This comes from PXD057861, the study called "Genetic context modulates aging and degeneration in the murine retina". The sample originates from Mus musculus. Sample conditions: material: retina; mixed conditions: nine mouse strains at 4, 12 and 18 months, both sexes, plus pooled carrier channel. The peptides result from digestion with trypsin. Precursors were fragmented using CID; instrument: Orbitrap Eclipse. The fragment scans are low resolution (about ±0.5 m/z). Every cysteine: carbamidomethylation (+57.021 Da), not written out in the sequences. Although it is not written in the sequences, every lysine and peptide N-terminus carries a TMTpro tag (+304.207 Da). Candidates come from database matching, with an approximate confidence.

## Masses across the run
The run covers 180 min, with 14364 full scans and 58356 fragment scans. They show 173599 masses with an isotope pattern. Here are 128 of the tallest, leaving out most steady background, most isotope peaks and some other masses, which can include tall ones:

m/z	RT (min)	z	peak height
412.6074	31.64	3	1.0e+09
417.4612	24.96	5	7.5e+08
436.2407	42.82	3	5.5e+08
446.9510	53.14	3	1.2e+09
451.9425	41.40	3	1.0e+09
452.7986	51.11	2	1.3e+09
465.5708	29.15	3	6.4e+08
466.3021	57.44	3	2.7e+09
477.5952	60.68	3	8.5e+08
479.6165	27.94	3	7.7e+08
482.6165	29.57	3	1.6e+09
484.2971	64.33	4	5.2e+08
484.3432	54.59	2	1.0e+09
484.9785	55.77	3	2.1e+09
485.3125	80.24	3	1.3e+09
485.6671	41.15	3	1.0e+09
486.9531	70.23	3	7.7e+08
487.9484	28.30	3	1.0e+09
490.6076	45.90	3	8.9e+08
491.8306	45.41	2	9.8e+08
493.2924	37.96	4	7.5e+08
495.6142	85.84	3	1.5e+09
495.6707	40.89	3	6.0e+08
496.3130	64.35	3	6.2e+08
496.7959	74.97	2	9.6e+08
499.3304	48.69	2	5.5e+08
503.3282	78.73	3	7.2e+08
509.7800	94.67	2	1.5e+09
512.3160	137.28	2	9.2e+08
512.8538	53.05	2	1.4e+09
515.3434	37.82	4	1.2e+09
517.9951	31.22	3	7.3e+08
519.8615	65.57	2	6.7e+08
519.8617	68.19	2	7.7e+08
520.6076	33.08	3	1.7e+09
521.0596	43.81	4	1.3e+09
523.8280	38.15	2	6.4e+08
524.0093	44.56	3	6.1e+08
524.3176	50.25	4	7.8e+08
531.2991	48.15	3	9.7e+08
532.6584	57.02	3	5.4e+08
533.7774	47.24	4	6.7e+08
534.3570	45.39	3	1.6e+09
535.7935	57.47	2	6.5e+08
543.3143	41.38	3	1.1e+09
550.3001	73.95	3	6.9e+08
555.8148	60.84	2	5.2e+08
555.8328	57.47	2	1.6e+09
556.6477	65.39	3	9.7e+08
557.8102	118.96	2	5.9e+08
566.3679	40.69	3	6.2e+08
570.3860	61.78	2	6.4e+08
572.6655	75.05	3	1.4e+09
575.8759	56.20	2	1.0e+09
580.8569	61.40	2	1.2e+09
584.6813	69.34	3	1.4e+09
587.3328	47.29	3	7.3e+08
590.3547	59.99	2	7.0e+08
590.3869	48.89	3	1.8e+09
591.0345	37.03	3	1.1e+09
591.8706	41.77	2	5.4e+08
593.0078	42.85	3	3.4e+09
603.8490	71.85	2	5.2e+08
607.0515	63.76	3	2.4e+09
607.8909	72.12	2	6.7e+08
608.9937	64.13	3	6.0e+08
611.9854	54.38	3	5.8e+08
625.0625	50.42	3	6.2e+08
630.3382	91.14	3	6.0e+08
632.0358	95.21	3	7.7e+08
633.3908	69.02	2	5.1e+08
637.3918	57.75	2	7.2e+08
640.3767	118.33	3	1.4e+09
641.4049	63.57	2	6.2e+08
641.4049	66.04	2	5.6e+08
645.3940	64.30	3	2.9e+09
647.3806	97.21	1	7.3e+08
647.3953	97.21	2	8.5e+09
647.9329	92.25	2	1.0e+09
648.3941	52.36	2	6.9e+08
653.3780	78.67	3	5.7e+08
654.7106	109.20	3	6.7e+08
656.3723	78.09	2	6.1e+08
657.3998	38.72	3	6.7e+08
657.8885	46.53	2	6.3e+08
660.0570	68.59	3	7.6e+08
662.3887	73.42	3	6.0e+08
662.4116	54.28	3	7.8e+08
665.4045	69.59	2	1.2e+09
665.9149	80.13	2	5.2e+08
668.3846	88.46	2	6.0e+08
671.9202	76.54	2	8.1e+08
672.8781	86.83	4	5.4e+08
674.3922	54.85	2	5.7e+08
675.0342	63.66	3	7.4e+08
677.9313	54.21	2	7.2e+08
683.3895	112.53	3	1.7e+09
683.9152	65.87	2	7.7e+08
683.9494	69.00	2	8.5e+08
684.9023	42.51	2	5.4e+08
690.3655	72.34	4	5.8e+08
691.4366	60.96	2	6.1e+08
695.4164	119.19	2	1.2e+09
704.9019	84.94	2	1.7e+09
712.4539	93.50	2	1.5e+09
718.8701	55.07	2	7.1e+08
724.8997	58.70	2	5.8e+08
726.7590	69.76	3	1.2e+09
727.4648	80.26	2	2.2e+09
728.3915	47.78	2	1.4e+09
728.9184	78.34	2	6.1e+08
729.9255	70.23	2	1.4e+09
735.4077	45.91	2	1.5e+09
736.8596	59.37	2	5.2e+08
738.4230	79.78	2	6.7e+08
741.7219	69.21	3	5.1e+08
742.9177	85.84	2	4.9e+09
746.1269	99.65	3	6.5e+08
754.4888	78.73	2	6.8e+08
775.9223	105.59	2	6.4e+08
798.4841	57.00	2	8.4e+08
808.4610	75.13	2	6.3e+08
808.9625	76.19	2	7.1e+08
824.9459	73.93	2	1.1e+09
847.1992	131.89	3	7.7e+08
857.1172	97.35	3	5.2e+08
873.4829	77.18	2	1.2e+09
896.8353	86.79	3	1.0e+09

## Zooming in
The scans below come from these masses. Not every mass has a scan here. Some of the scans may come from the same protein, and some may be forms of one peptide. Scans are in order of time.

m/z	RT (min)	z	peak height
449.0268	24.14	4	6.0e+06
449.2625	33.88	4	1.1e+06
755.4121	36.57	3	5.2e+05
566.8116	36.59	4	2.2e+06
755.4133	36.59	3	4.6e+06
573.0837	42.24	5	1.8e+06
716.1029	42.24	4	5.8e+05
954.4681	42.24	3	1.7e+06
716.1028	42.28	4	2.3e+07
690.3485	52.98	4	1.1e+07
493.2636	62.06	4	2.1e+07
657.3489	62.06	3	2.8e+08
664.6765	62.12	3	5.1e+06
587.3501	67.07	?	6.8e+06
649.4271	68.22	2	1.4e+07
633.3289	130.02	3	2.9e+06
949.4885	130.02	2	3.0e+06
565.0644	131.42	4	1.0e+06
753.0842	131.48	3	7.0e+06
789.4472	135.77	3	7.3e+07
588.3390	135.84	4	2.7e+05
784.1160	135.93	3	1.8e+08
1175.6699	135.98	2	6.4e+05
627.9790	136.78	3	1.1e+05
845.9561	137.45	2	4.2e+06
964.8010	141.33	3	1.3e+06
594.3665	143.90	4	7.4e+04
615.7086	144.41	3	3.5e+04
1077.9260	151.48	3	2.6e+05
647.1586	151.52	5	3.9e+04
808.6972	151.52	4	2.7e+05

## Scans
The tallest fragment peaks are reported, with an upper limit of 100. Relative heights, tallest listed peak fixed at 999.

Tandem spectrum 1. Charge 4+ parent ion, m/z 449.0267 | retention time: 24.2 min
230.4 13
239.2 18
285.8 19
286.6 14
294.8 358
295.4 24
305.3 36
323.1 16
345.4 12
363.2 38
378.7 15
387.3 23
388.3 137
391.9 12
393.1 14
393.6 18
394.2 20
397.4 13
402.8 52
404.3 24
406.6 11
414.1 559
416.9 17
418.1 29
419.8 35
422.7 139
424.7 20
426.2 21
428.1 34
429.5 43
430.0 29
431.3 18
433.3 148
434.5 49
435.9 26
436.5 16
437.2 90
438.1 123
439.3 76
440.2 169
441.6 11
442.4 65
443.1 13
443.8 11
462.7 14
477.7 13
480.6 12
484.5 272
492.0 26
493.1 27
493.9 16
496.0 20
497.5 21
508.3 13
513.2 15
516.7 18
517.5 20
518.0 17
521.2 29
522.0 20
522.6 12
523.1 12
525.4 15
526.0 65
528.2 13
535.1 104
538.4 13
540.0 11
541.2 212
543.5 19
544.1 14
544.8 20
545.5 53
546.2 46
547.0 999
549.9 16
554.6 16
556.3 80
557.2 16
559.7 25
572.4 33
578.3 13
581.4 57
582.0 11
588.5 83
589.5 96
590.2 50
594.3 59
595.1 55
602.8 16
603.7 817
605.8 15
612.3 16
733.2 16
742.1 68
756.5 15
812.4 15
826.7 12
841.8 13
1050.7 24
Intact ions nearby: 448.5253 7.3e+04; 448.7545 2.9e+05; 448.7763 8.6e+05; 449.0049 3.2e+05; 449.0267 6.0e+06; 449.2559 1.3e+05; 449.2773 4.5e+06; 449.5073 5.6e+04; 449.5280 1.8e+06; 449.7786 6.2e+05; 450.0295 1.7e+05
Fragment annotation: y2²⁺ (294.8); y4²⁺ (414.1); b2²⁺ (419.8); y1-H2O (433.3); y1-H2O M+1 (434.5); b3²⁺ (484.5); b4²⁺ (535.1); y2 (588.5); b5²⁺ (603.7)
ID: KTETHHK
Estimated confidence: more likely than not
Next best: none

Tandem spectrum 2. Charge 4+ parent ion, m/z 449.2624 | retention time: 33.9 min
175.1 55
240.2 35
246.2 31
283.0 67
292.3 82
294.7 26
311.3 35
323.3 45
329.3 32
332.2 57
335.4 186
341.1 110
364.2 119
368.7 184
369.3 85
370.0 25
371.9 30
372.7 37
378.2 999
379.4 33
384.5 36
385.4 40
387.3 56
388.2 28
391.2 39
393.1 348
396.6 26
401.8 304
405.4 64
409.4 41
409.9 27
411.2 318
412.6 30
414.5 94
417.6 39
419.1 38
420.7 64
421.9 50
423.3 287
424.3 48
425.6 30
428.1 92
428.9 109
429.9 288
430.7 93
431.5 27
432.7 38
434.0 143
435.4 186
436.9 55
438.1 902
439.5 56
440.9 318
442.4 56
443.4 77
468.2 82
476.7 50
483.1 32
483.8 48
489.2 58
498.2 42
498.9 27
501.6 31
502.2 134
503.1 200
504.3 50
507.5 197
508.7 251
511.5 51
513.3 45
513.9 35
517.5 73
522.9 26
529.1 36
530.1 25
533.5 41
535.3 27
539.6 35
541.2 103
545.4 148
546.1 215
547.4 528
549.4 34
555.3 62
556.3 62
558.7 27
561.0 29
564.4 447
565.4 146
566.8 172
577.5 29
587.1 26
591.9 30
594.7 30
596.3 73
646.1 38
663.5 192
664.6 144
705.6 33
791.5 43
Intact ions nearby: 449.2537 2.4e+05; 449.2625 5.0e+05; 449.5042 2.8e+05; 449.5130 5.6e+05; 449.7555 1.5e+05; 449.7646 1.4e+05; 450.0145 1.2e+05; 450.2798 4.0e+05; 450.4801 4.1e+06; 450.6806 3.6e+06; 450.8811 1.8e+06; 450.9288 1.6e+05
Fragment annotation: y1 (175.1); y2 (246.2); b1²⁺ (369.3); y3 (393.1); b5³⁺ (411.2); b2²⁺ (438.1); b7³⁺ (468.2); y4 (507.5); y5 (564.4); y5 M+1 (565.4); y6 (663.5); y7 (791.5)
ID: KHEQVGNFAR
Estimated confidence: almost certain
Next best: none

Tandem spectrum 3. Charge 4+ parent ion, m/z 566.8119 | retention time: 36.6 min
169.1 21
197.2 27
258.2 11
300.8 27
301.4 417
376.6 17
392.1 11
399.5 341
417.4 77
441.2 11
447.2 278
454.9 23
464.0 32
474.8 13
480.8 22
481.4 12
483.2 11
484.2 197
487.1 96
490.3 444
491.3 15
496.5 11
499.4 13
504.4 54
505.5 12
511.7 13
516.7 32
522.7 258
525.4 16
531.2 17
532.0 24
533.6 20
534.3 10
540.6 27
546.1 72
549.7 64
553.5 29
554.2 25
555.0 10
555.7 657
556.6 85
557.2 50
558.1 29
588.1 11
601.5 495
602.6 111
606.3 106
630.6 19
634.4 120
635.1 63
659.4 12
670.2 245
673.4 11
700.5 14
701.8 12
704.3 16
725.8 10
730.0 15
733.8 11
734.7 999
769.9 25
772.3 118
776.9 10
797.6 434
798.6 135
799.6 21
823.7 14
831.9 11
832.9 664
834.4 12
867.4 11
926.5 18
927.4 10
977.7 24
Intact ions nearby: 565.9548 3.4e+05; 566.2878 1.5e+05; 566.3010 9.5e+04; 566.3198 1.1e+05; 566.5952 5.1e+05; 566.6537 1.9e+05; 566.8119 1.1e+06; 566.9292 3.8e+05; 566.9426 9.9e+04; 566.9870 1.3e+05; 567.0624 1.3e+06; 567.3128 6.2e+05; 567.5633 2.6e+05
Fragment annotation: y6²⁺ (301.4); y8²⁺ (399.5); y4 (447.2); y9²⁺ (464.0); y5 (504.4); y5 M+1 (505.5); y6 (601.5); y6 M+1 (602.6); b8²⁺ (606.3); b9²⁺ (634.4); b10²⁺ or y15-H2O²⁺ (670.2); b11²⁺ (734.7); y8 (797.6); y8 M+1 (798.6); b13²⁺ (832.9)
ID: KGGGGTGSGAEPVPGASNR
Estimated confidence: almost certain
Next best: none

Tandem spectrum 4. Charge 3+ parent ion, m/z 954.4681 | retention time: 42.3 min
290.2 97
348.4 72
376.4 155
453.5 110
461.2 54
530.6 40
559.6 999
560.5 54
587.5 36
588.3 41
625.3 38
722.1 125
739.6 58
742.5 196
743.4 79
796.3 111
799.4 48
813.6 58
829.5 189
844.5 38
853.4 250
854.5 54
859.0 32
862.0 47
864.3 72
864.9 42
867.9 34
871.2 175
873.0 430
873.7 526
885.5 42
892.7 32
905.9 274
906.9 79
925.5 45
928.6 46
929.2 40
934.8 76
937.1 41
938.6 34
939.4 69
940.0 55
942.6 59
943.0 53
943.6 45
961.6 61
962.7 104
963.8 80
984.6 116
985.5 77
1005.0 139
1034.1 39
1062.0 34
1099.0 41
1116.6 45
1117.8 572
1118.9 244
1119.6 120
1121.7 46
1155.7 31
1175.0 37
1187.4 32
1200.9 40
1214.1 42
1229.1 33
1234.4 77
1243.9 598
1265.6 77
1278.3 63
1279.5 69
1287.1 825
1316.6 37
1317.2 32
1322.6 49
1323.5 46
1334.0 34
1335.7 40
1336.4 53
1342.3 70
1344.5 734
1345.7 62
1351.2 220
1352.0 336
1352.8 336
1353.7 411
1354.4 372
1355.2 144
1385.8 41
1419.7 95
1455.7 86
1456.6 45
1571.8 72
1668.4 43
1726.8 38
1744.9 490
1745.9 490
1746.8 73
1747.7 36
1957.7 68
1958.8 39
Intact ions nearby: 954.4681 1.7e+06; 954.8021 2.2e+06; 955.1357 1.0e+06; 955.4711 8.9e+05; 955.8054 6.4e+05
Fragment annotation: y2 (290.2); a1 (348.4); b1 (376.4); b3²⁺ (453.5); b5²⁺ (559.6); y5 (625.3); b10²⁺ (722.1); y7 (796.3); y23³⁺ (829.5); y18²⁺ (844.5); y8 (853.4); y8 M+1 (854.5); b14²⁺ (871.2); y19²⁺ (873.0); b3 (905.9); b3 M+1 (906.9); y9 (984.6); y9 M+1 (985.5); b16²⁺ (1005.0); b5 (1117.8); b5 M+1 (1118.9); y10 (1121.7); b20²⁺ (1200.9); y23²⁺ (1243.9); y12 (1265.6); b22²⁺ (1287.1); y13 (1322.6); y13 M+1 (1323.5); b23²⁺ (1344.5); b9 (1385.8); y14 (1419.7); y19-H2O (1726.8); y19 (1744.9); y19 M+1 (1745.9)
ID: APKPDGPGGGPGGSHMGGNYGDDR
Estimated confidence: almost certain
Next best: none

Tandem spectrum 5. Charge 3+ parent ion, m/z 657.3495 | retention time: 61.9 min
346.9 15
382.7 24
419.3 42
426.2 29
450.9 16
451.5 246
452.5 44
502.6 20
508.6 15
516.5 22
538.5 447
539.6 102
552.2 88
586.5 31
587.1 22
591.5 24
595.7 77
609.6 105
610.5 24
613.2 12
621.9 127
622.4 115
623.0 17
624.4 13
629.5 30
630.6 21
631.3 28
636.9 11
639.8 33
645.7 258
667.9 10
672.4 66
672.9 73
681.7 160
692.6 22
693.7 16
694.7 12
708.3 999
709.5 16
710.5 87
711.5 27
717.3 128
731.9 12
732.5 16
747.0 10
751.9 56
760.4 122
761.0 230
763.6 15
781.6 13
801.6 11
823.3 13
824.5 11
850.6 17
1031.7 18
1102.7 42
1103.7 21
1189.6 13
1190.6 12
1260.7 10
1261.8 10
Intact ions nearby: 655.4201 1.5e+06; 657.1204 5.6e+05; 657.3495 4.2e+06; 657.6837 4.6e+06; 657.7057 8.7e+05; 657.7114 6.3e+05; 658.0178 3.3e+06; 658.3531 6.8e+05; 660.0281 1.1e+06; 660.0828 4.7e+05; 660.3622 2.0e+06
Fragment annotation: b1 (419.3); y1 (451.5); y1 M+1 (452.5); b2 (516.5); y2 (538.5); y2 M+1 (539.6); b8²⁺ (552.2); b9-H2O²⁺ (586.5); y3-H2O (591.5); b9²⁺ (595.7); y3 (609.6); y3 M+1 (610.5); b10-H2O²⁺ (621.9); b3 (629.5); b11-H2O²⁺ (672.4); b11²⁺ (681.7); y4-H2O (692.6); b12-H2O²⁺ (708.3); y4 (710.5); y4 M+1 (711.5); b12²⁺ (717.3); b13²⁺ (760.4); b7 (1031.7); b8 (1102.7); b8 M+1 (1103.7)
ID: NPLGDDDASATASK
Estimated confidence: almost certain
Next best: none

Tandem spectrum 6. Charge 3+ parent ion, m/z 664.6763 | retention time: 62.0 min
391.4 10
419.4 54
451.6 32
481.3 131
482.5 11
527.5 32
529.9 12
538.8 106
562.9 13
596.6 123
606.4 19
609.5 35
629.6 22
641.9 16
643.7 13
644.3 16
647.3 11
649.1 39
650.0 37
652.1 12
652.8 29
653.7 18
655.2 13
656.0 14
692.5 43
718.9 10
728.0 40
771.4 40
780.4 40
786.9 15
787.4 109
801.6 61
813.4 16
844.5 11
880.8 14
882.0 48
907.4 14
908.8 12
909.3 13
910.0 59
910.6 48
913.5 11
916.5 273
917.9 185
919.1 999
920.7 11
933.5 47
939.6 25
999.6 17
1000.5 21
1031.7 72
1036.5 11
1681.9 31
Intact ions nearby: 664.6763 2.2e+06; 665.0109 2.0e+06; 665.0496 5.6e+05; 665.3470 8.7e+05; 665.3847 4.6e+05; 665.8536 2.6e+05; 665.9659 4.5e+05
Against scan 5, this peptide measures about 21.98 Da heavier. Recurring here: scan 5's b1, b3, y1 and y3. Moved by the same mass, divided by the ion's charge: that scan's b12²⁺ to 728.0, b13²⁺ to 771.4.
Fragment annotation: b1 (419.4); y1 (451.6); b7²⁺ (527.5); y8²⁺ (538.8); y9²⁺ (596.6); y3 (609.5); b3 (629.6); b12²⁺ (728.0); b13²⁺ (771.4); y13²⁺ (787.4); b5 (801.6); b6 (916.5); y7 (939.6)
ID: NPLGDDDASATASK plus a sodium ion in place of a proton (+21.982 Da), site not determined
Estimated confidence: highly likely
Next best: none

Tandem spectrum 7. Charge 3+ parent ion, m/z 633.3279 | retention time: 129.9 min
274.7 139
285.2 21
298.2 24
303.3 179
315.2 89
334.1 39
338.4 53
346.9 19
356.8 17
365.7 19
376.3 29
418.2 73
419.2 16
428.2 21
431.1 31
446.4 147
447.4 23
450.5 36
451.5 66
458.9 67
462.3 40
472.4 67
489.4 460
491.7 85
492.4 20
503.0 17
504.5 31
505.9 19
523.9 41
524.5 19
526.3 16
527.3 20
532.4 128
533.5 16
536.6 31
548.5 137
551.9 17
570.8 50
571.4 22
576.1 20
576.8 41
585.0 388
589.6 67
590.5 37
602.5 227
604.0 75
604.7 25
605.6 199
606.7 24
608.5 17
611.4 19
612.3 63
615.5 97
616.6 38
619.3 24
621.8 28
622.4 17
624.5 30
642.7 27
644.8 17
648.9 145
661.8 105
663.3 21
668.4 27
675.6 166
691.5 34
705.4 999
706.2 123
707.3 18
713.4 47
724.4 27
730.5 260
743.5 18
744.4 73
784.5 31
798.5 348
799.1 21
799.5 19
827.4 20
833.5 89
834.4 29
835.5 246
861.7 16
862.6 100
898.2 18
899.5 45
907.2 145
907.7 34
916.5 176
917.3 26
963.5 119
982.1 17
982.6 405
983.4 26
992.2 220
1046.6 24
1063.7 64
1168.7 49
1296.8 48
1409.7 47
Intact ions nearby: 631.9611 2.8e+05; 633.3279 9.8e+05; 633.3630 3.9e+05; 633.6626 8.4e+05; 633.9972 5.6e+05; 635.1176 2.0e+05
Fragment annotation: y2-H2O (285.2); y2 (303.3); y6²⁺ (458.9); y3 (489.4); b6²⁺ (491.7); y7²⁺ (532.4); b7²⁺ (585.0); y4 (602.5); y8²⁺ (612.3); b8²⁺ (648.9); b4 (675.6); b9²⁺ (705.4); y5 (730.5); b10²⁺ (798.5); b5 (835.5); b11²⁺ (862.6); y6-NH3 (899.5); y6 (916.5); y6 M+1 (917.3); b6 (982.6); y7-NH3 (1046.6); y7 (1063.7); b7 (1168.7); b8 (1296.8)
ID: LDAACFWQIWQR
Estimated confidence: almost certain
Next best: none

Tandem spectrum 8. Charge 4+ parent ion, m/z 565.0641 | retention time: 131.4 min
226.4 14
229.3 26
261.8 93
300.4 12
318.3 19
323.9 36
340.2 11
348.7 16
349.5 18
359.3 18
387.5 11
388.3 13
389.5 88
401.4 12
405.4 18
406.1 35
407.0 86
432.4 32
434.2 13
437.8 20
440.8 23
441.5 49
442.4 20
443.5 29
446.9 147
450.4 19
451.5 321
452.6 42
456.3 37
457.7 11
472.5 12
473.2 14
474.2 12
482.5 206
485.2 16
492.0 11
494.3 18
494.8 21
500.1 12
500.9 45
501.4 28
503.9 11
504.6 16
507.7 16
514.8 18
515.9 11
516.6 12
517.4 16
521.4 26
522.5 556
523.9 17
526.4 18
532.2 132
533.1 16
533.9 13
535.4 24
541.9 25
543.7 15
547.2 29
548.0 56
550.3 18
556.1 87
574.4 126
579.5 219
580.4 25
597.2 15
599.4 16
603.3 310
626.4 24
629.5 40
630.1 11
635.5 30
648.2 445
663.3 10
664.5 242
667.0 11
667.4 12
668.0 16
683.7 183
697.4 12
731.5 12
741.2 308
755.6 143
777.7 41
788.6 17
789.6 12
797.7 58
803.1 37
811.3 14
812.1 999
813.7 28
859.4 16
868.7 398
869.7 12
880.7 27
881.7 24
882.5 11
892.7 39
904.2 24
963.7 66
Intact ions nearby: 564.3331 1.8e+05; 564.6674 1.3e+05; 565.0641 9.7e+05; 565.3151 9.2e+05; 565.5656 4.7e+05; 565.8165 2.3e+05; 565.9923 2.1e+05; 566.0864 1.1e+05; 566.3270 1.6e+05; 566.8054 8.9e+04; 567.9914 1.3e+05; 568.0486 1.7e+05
Fragment annotation: y2²⁺ (261.8); b4²⁺ (389.5); y5²⁺ (443.5); b5²⁺ (446.9); y1 (451.5); y1 M+1 (452.6); b6²⁺ (482.5); y2 (522.5); y11³⁺ (532.2); b2 (535.4); b7²⁺ (556.1); y7²⁺ (574.4); b8²⁺ (629.5); y3 (635.5); y8²⁺ (648.2); b3 (664.5); y9²⁺ (683.7); y10²⁺ (741.2); b10²⁺ (755.6); b4 (777.7); y11²⁺ (797.7); b11²⁺ (812.1); b12²⁺ (868.7); b5 (892.7); b6 (963.7)
ID: ETELDAFFDHLLAK
Estimated confidence: almost certain
Next best: none

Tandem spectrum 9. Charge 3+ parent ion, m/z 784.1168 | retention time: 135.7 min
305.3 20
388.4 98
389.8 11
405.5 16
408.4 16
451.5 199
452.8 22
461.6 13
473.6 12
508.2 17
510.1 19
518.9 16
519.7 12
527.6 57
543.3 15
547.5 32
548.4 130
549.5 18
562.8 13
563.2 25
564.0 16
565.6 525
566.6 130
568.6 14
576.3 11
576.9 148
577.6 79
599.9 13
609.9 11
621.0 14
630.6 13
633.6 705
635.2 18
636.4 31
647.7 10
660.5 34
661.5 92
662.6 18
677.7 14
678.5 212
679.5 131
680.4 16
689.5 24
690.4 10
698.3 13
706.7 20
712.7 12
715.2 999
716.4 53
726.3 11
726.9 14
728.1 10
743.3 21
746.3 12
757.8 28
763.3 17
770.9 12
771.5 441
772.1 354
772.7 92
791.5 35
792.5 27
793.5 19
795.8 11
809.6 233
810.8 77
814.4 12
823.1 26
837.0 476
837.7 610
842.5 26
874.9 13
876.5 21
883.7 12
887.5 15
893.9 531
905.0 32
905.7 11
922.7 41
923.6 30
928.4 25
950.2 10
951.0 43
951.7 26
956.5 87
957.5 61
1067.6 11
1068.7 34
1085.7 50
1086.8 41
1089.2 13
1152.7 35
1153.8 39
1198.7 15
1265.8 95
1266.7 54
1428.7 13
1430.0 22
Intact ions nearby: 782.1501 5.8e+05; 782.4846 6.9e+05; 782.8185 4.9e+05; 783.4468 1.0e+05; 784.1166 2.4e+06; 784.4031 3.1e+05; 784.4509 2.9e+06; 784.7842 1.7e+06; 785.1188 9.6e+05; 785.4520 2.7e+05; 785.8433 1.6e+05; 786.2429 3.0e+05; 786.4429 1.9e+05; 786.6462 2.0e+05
Fragment annotation: y1 (451.5); b7²⁺ (527.6); y2-H2O (547.5); b3-H2O or y2-NH3 (548.4); y2 (565.6); y2 M+1 (566.6); b8²⁺ (576.9); b9²⁺ (633.6); y3-H2O (660.5); b4-H2O or y3-NH3 (661.5); y3 (678.5); b10²⁺ (715.2); b11²⁺ (771.5); y4-H2O (791.5); y4 (809.6); y4 M+1 (810.8); b5 (842.5); b13²⁺ (893.9); y5 (922.7); y5 M+1 (923.6); b6 (956.5); b6 M+1 (957.5); y6-NH3 (1068.7); y6 (1085.7); y6 M+1 (1086.8); b8 (1152.7); b9 (1265.8); b9 M+1 (1266.7)
ID: SSSIYNPVIYIMLNK
Estimated confidence: almost certain
Next best: none

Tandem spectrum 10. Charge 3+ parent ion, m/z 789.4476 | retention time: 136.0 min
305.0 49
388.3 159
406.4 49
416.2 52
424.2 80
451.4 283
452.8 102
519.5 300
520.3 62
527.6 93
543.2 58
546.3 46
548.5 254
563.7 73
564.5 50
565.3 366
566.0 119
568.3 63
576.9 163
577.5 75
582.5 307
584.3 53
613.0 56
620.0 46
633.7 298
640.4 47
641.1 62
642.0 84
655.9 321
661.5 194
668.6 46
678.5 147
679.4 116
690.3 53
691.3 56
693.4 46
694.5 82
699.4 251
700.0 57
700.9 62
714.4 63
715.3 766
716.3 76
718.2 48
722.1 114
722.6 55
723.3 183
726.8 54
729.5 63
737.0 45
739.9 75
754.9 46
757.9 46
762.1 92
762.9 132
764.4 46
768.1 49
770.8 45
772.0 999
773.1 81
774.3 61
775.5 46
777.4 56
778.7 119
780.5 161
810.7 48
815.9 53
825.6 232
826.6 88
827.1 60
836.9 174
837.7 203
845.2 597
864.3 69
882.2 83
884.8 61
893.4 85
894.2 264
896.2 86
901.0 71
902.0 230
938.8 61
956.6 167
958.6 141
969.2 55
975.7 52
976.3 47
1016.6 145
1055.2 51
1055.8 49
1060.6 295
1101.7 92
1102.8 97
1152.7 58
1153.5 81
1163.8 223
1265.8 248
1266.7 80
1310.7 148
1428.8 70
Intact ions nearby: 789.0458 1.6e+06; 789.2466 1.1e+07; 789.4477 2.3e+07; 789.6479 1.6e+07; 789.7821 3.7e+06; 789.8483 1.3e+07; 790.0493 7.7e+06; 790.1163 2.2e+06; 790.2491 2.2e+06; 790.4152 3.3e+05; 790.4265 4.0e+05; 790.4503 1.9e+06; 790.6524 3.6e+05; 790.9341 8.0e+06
Compared with scan 9, this peptide measures about 15.99 Da heavier. Shared peaks include scan 9's b8, b8²⁺, b9, b9²⁺, b10²⁺, y1, y2 and y3. Moved by the same mass, divided by the ion's charge: that scan's b13²⁺ to 902.0, y4 to 825.6, y5 to 938.8, y6 to 1101.7.
Fragment annotation: y1 (451.4); b7²⁺ (527.6); y2 (565.3); b8²⁺ (576.9); b9²⁺ (633.7); b4-H2O or y3-NH3 (661.5); y3 (678.5); b10²⁺ (715.3); y4 (825.6); y4 M+1 (826.6); b12²⁺ (845.2); b13²⁺ (902.0); y5 (938.8); b6 (956.6); b14²⁺ (958.6); y6 (1101.7); b8 (1152.7); b9 (1265.8); b9 M+1 (1266.7); b10 (1428.8)
ID: SSSIYNPVIYIM(+15.99)LNK
Estimated confidence: almost certain
Next best: none

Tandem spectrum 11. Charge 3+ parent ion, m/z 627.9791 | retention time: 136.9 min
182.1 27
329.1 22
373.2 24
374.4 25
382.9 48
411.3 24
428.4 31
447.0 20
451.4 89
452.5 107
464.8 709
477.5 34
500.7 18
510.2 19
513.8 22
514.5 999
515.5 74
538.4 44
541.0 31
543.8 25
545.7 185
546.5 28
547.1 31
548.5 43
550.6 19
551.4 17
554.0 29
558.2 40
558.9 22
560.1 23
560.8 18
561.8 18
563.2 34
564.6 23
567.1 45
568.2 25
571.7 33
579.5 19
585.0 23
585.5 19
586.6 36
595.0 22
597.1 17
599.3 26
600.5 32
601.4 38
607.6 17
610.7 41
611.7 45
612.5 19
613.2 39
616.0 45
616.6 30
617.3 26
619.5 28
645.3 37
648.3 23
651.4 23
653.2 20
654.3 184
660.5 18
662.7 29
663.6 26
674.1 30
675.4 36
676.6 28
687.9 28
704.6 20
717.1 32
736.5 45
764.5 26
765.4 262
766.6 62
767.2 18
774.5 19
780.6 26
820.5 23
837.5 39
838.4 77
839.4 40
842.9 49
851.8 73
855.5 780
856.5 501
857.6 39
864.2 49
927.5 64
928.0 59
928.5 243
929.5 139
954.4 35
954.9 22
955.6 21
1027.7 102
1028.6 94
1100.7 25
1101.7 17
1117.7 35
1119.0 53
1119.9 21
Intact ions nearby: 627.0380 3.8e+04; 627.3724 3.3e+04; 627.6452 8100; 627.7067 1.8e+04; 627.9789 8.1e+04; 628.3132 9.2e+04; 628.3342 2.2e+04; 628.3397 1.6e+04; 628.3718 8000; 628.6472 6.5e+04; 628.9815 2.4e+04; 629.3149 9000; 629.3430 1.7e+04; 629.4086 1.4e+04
Fragment annotation: y1 (182.1); y3 (411.3); b1 (452.5); b5²⁺ (464.8); b6²⁺ (514.5); y4 (558.2); b4 (765.4); b4 M+1 (766.6); y7 (855.5); y7 M+1 (856.5); b5 (928.5); b5 M+1 (929.5); y8 (954.4); b6 (1027.7); y9 (1117.7)
ID: FPSEYVPTVFDNY
Estimated confidence: almost certain
Next best: none

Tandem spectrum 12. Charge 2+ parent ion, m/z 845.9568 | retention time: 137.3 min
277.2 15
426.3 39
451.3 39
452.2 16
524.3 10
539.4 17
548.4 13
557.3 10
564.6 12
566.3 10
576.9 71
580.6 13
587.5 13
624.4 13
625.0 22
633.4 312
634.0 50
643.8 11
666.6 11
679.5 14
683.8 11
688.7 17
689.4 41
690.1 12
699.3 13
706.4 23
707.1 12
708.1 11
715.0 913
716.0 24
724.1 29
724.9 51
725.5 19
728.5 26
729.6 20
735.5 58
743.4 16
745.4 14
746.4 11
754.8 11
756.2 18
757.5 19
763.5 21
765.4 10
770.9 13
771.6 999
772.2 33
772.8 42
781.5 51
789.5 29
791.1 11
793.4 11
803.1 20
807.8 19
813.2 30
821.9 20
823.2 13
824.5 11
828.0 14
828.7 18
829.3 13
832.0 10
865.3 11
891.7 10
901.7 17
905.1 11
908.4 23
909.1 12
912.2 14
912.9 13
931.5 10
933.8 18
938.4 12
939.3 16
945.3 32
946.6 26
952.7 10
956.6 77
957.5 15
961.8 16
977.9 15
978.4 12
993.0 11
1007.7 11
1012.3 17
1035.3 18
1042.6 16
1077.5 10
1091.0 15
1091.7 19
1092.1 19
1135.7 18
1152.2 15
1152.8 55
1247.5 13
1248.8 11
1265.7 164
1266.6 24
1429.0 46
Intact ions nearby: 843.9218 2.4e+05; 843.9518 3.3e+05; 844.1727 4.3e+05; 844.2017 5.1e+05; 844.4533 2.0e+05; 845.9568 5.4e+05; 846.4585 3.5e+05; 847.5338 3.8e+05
Against scan 9, this peptide measures about 659.43 Da lighter. Recurring here: scan 9's b6, b8 and b9. Shifted by that mass: that scan's y6 to 426.3 (y3 here).
Fragment annotation: y3 (426.3); a2 (451.3); y6 (735.5); b6 (956.6); b6 M+1 (957.5); b8 (1152.8); b9 (1265.7); b9 M+1 (1266.6); b10 (1429.0)
ID: SSSIYNPVIYIM
Estimated confidence: highly likely
Next best: none

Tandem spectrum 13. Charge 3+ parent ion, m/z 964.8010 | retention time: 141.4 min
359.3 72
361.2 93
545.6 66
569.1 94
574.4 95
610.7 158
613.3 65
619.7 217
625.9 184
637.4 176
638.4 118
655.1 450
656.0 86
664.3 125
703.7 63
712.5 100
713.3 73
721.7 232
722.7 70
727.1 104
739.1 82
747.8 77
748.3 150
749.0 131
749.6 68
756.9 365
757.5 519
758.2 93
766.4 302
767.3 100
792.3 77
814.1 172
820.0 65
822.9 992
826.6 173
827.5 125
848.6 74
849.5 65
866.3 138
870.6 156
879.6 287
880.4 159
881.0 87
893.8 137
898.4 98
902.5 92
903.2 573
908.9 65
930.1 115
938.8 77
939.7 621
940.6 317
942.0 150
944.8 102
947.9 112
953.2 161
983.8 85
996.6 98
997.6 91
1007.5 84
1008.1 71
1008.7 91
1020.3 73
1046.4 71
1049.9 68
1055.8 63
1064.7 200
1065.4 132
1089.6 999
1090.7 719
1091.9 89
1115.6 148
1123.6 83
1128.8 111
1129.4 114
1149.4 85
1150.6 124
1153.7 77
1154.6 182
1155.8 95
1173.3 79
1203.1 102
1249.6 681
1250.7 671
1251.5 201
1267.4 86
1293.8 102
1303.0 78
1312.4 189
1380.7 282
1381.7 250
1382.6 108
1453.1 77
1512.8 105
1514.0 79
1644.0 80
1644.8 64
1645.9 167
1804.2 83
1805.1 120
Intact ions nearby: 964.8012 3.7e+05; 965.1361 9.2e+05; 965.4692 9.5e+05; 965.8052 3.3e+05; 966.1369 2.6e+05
Fragment annotation: y3 (361.2); y9²⁺ (545.6); y5 (637.4); b11-H2O²⁺ (712.5); b11²⁺ (721.7); b12²⁺ (756.9); y6 (766.4); y6 M+1 (767.3); b13²⁺ (822.9); b4 (826.6); y7 (879.6); y7 M+1 (880.4); b14²⁺ (902.5); b5 (939.7); b5 M+1 (940.6); b15-H2O²⁺ (942.0); b6 (996.6); b16²⁺ (1007.5); y9 (1089.6); b18²⁺ (1128.8); b8 (1154.6); b8 M+1 (1155.8); y10 (1249.6); y10 M+1 (1250.7); y11 (1380.7); y11 M+1 (1381.7); b12 (1512.8); b12 M+1 (1514.0); b13 (1644.0); b13 M+1 (1644.8)
ID: FCTLLGGTTADAMCPILEFEADR
Estimated confidence: almost certain
Next best: none

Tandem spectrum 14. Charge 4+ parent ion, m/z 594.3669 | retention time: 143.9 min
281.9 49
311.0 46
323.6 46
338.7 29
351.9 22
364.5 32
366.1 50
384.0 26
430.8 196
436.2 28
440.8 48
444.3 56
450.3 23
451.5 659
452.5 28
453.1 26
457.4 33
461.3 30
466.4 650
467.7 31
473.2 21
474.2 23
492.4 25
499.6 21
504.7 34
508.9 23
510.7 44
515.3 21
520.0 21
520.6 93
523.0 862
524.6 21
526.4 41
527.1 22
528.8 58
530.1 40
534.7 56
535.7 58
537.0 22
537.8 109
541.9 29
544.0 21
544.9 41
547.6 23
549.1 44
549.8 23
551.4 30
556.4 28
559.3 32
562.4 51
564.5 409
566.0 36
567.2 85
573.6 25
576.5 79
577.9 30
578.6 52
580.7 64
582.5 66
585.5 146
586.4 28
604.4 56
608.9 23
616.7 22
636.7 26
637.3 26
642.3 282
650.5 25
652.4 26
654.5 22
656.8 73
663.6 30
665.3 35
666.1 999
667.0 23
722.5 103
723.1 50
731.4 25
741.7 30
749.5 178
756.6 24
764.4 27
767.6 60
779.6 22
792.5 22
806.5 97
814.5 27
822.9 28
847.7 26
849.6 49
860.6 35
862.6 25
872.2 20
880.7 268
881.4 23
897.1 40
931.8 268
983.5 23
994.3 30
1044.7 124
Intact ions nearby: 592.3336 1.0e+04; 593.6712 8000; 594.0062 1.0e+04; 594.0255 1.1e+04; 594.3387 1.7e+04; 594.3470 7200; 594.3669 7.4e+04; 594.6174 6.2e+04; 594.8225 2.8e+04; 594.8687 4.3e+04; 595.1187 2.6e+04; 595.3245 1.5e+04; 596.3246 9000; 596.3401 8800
Fragment annotation: b5²⁺ (430.8); y1 (451.5); y1 M+1 (452.5); b6²⁺ (466.4); b7²⁺ (523.0); y2 (564.5); y10²⁺ (666.1); y11²⁺ (722.5); b5 (860.6); b6 (931.8); b7 (1044.7)
ID: IEIAEAIPAEGLVSILK
Estimated confidence: almost certain
Next best: none

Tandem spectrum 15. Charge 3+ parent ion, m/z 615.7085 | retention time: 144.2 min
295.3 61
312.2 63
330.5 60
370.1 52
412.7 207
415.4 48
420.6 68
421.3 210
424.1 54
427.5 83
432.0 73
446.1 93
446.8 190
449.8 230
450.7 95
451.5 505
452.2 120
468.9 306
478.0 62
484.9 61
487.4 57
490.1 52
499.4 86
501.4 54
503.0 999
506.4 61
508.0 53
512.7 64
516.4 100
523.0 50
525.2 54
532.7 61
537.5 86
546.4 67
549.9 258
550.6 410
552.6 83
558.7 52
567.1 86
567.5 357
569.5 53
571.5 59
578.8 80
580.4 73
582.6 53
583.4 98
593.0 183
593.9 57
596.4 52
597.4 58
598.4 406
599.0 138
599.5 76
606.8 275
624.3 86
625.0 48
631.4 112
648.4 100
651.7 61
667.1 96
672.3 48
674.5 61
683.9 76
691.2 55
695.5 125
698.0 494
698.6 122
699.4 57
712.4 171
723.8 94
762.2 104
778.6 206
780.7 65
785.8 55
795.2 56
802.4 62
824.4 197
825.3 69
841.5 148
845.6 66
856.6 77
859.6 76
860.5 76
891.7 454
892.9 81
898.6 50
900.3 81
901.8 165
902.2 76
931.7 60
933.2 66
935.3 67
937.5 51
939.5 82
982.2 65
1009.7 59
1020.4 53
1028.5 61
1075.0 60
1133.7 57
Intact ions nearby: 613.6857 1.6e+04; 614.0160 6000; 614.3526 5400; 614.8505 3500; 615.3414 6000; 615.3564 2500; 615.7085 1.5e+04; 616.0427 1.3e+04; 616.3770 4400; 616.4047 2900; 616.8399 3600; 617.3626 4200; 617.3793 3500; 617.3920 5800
Fragment annotation: y4²⁺ (421.3); b5²⁺ (446.8); y1 (451.5); y5-H2O²⁺ (468.9); b2-H2O (499.4); b6²⁺ (503.0); b7²⁺ (567.5); y2 (598.4); b8²⁺ (624.3); b3 (631.4); y3-NH3 (695.5); b9²⁺ (698.0); y3 (712.4); b4 (778.6); y4 (841.5); b5 (891.7); b7 (1133.7)
ID: VLNFLIENFK
Estimated confidence: almost certain
Next best: none

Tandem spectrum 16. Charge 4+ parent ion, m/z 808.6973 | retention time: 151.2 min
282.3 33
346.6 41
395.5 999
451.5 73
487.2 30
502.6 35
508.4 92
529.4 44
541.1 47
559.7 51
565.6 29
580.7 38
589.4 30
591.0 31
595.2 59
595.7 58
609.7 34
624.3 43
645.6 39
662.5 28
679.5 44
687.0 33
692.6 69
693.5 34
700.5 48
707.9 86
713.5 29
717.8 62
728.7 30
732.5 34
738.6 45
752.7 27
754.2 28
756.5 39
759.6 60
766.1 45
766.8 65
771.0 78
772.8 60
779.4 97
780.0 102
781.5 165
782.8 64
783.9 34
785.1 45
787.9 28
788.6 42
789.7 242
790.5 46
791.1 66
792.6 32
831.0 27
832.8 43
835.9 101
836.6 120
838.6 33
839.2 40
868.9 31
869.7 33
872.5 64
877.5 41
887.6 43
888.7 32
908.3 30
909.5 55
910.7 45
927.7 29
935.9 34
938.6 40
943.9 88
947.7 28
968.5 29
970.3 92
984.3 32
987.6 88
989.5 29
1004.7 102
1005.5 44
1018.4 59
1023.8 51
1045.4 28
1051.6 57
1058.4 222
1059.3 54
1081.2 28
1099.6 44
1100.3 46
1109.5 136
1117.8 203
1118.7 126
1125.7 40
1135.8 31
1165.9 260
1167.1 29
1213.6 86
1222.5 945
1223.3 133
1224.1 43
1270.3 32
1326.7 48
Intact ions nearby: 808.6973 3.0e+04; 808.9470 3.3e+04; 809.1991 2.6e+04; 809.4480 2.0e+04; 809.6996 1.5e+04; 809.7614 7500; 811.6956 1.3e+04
Fragment annotation: y5²⁺ (395.5); y1 (451.5); y2 (508.4); y4 (692.6); y4 M+1 (693.5); y11²⁺ (707.9); b12²⁺ (779.4); y12²⁺ (781.5); y5 (789.7); y5 M+1 (790.5); b13²⁺ (835.9); b7 (1004.7); b7 M+1 (1005.5); y17²⁺ (1058.4); b18²⁺ (1109.5); b8 (1117.8); b8 M+1 (1118.7); b19²⁺ (1165.9); b20²⁺ (1222.5)
ID: AEVLDDGLPEDVLFGNLDLLPPSGK
Estimated confidence: almost certain
Next best: none

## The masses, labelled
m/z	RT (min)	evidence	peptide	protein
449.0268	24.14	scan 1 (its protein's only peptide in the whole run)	KTETHHK (uncertain)	H2ac15, if the peptide is right (rests on one peptide)
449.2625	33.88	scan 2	KHEQVGNFAR	Eloa
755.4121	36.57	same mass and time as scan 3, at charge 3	KGGGGTGSGAEPVPGASNR	Unc119
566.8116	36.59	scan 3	KGGGGTGSGAEPVPGASNR	Unc119
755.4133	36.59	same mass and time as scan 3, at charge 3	KGGGGTGSGAEPVPGASNR	Unc119
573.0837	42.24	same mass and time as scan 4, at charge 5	APKPDGPGGGPGGSHMGGNYGDDR	Fus
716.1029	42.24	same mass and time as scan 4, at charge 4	APKPDGPGGGPGGSHMGGNYGDDR	Fus
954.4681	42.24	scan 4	APKPDGPGGGPGGSHMGGNYGDDR	Fus
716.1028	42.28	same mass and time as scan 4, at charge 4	APKPDGPGGGPGGSHMGGNYGDDR	Fus
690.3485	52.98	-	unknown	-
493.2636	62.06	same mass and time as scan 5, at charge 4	NPLGDDDASATASK	Rho
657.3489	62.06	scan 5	NPLGDDDASATASK	Rho
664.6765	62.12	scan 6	NPLGDDDASATASK with a sodium ion in place of a proton (+21.982 Da); the site is not settled	Rho
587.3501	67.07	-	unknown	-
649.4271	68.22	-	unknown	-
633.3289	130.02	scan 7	LDAACFWQIWQR	Scgn
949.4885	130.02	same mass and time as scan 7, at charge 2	LDAACFWQIWQR	Scgn
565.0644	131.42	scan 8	ETELDAFFDHLLAK	Scgn
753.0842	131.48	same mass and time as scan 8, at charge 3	ETELDAFFDHLLAK	Scgn
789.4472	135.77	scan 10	SSSIYNPVIYIM(+15.99)LNK	Rho
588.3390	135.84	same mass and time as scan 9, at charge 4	SSSIYNPVIYIMLNK	Rho
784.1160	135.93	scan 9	SSSIYNPVIYIMLNK	Rho
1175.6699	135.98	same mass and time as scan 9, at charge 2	SSSIYNPVIYIMLNK	Rho
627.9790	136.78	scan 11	FPSEYVPTVFDNY	Cdc42
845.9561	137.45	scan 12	SSSIYNPVIYIM	Rho
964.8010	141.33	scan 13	FCTLLGGTTADAMCPILEFEADR	Atp6v0d1
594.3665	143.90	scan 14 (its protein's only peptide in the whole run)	IEIAEAIPAEGLVSILK	Cnst (rests on one peptide)
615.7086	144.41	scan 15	VLNFLIENFK	Vps39
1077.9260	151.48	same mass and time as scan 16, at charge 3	AEVLDDGLPEDVLFGNLDLLPPSGK	Ccar2
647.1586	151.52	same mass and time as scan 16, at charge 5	AEVLDDGLPEDVLFGNLDLLPPSGK	Ccar2
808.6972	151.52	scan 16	AEVLDDGLPEDVLFGNLDLLPPSGK	Ccar2

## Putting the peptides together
- Scans 5, 6, 9, 10 and 12: 3 peptides of Rhodopsin (Rho, P15409). These scans cover residues 297-311 and 326-339 of its 348 residues.
- Scans 7 and 8: 2 peptides of Secretagogin (Scgn, Q91WD9). These scans cover residues 12-23 and 34-47 of its 276 residues.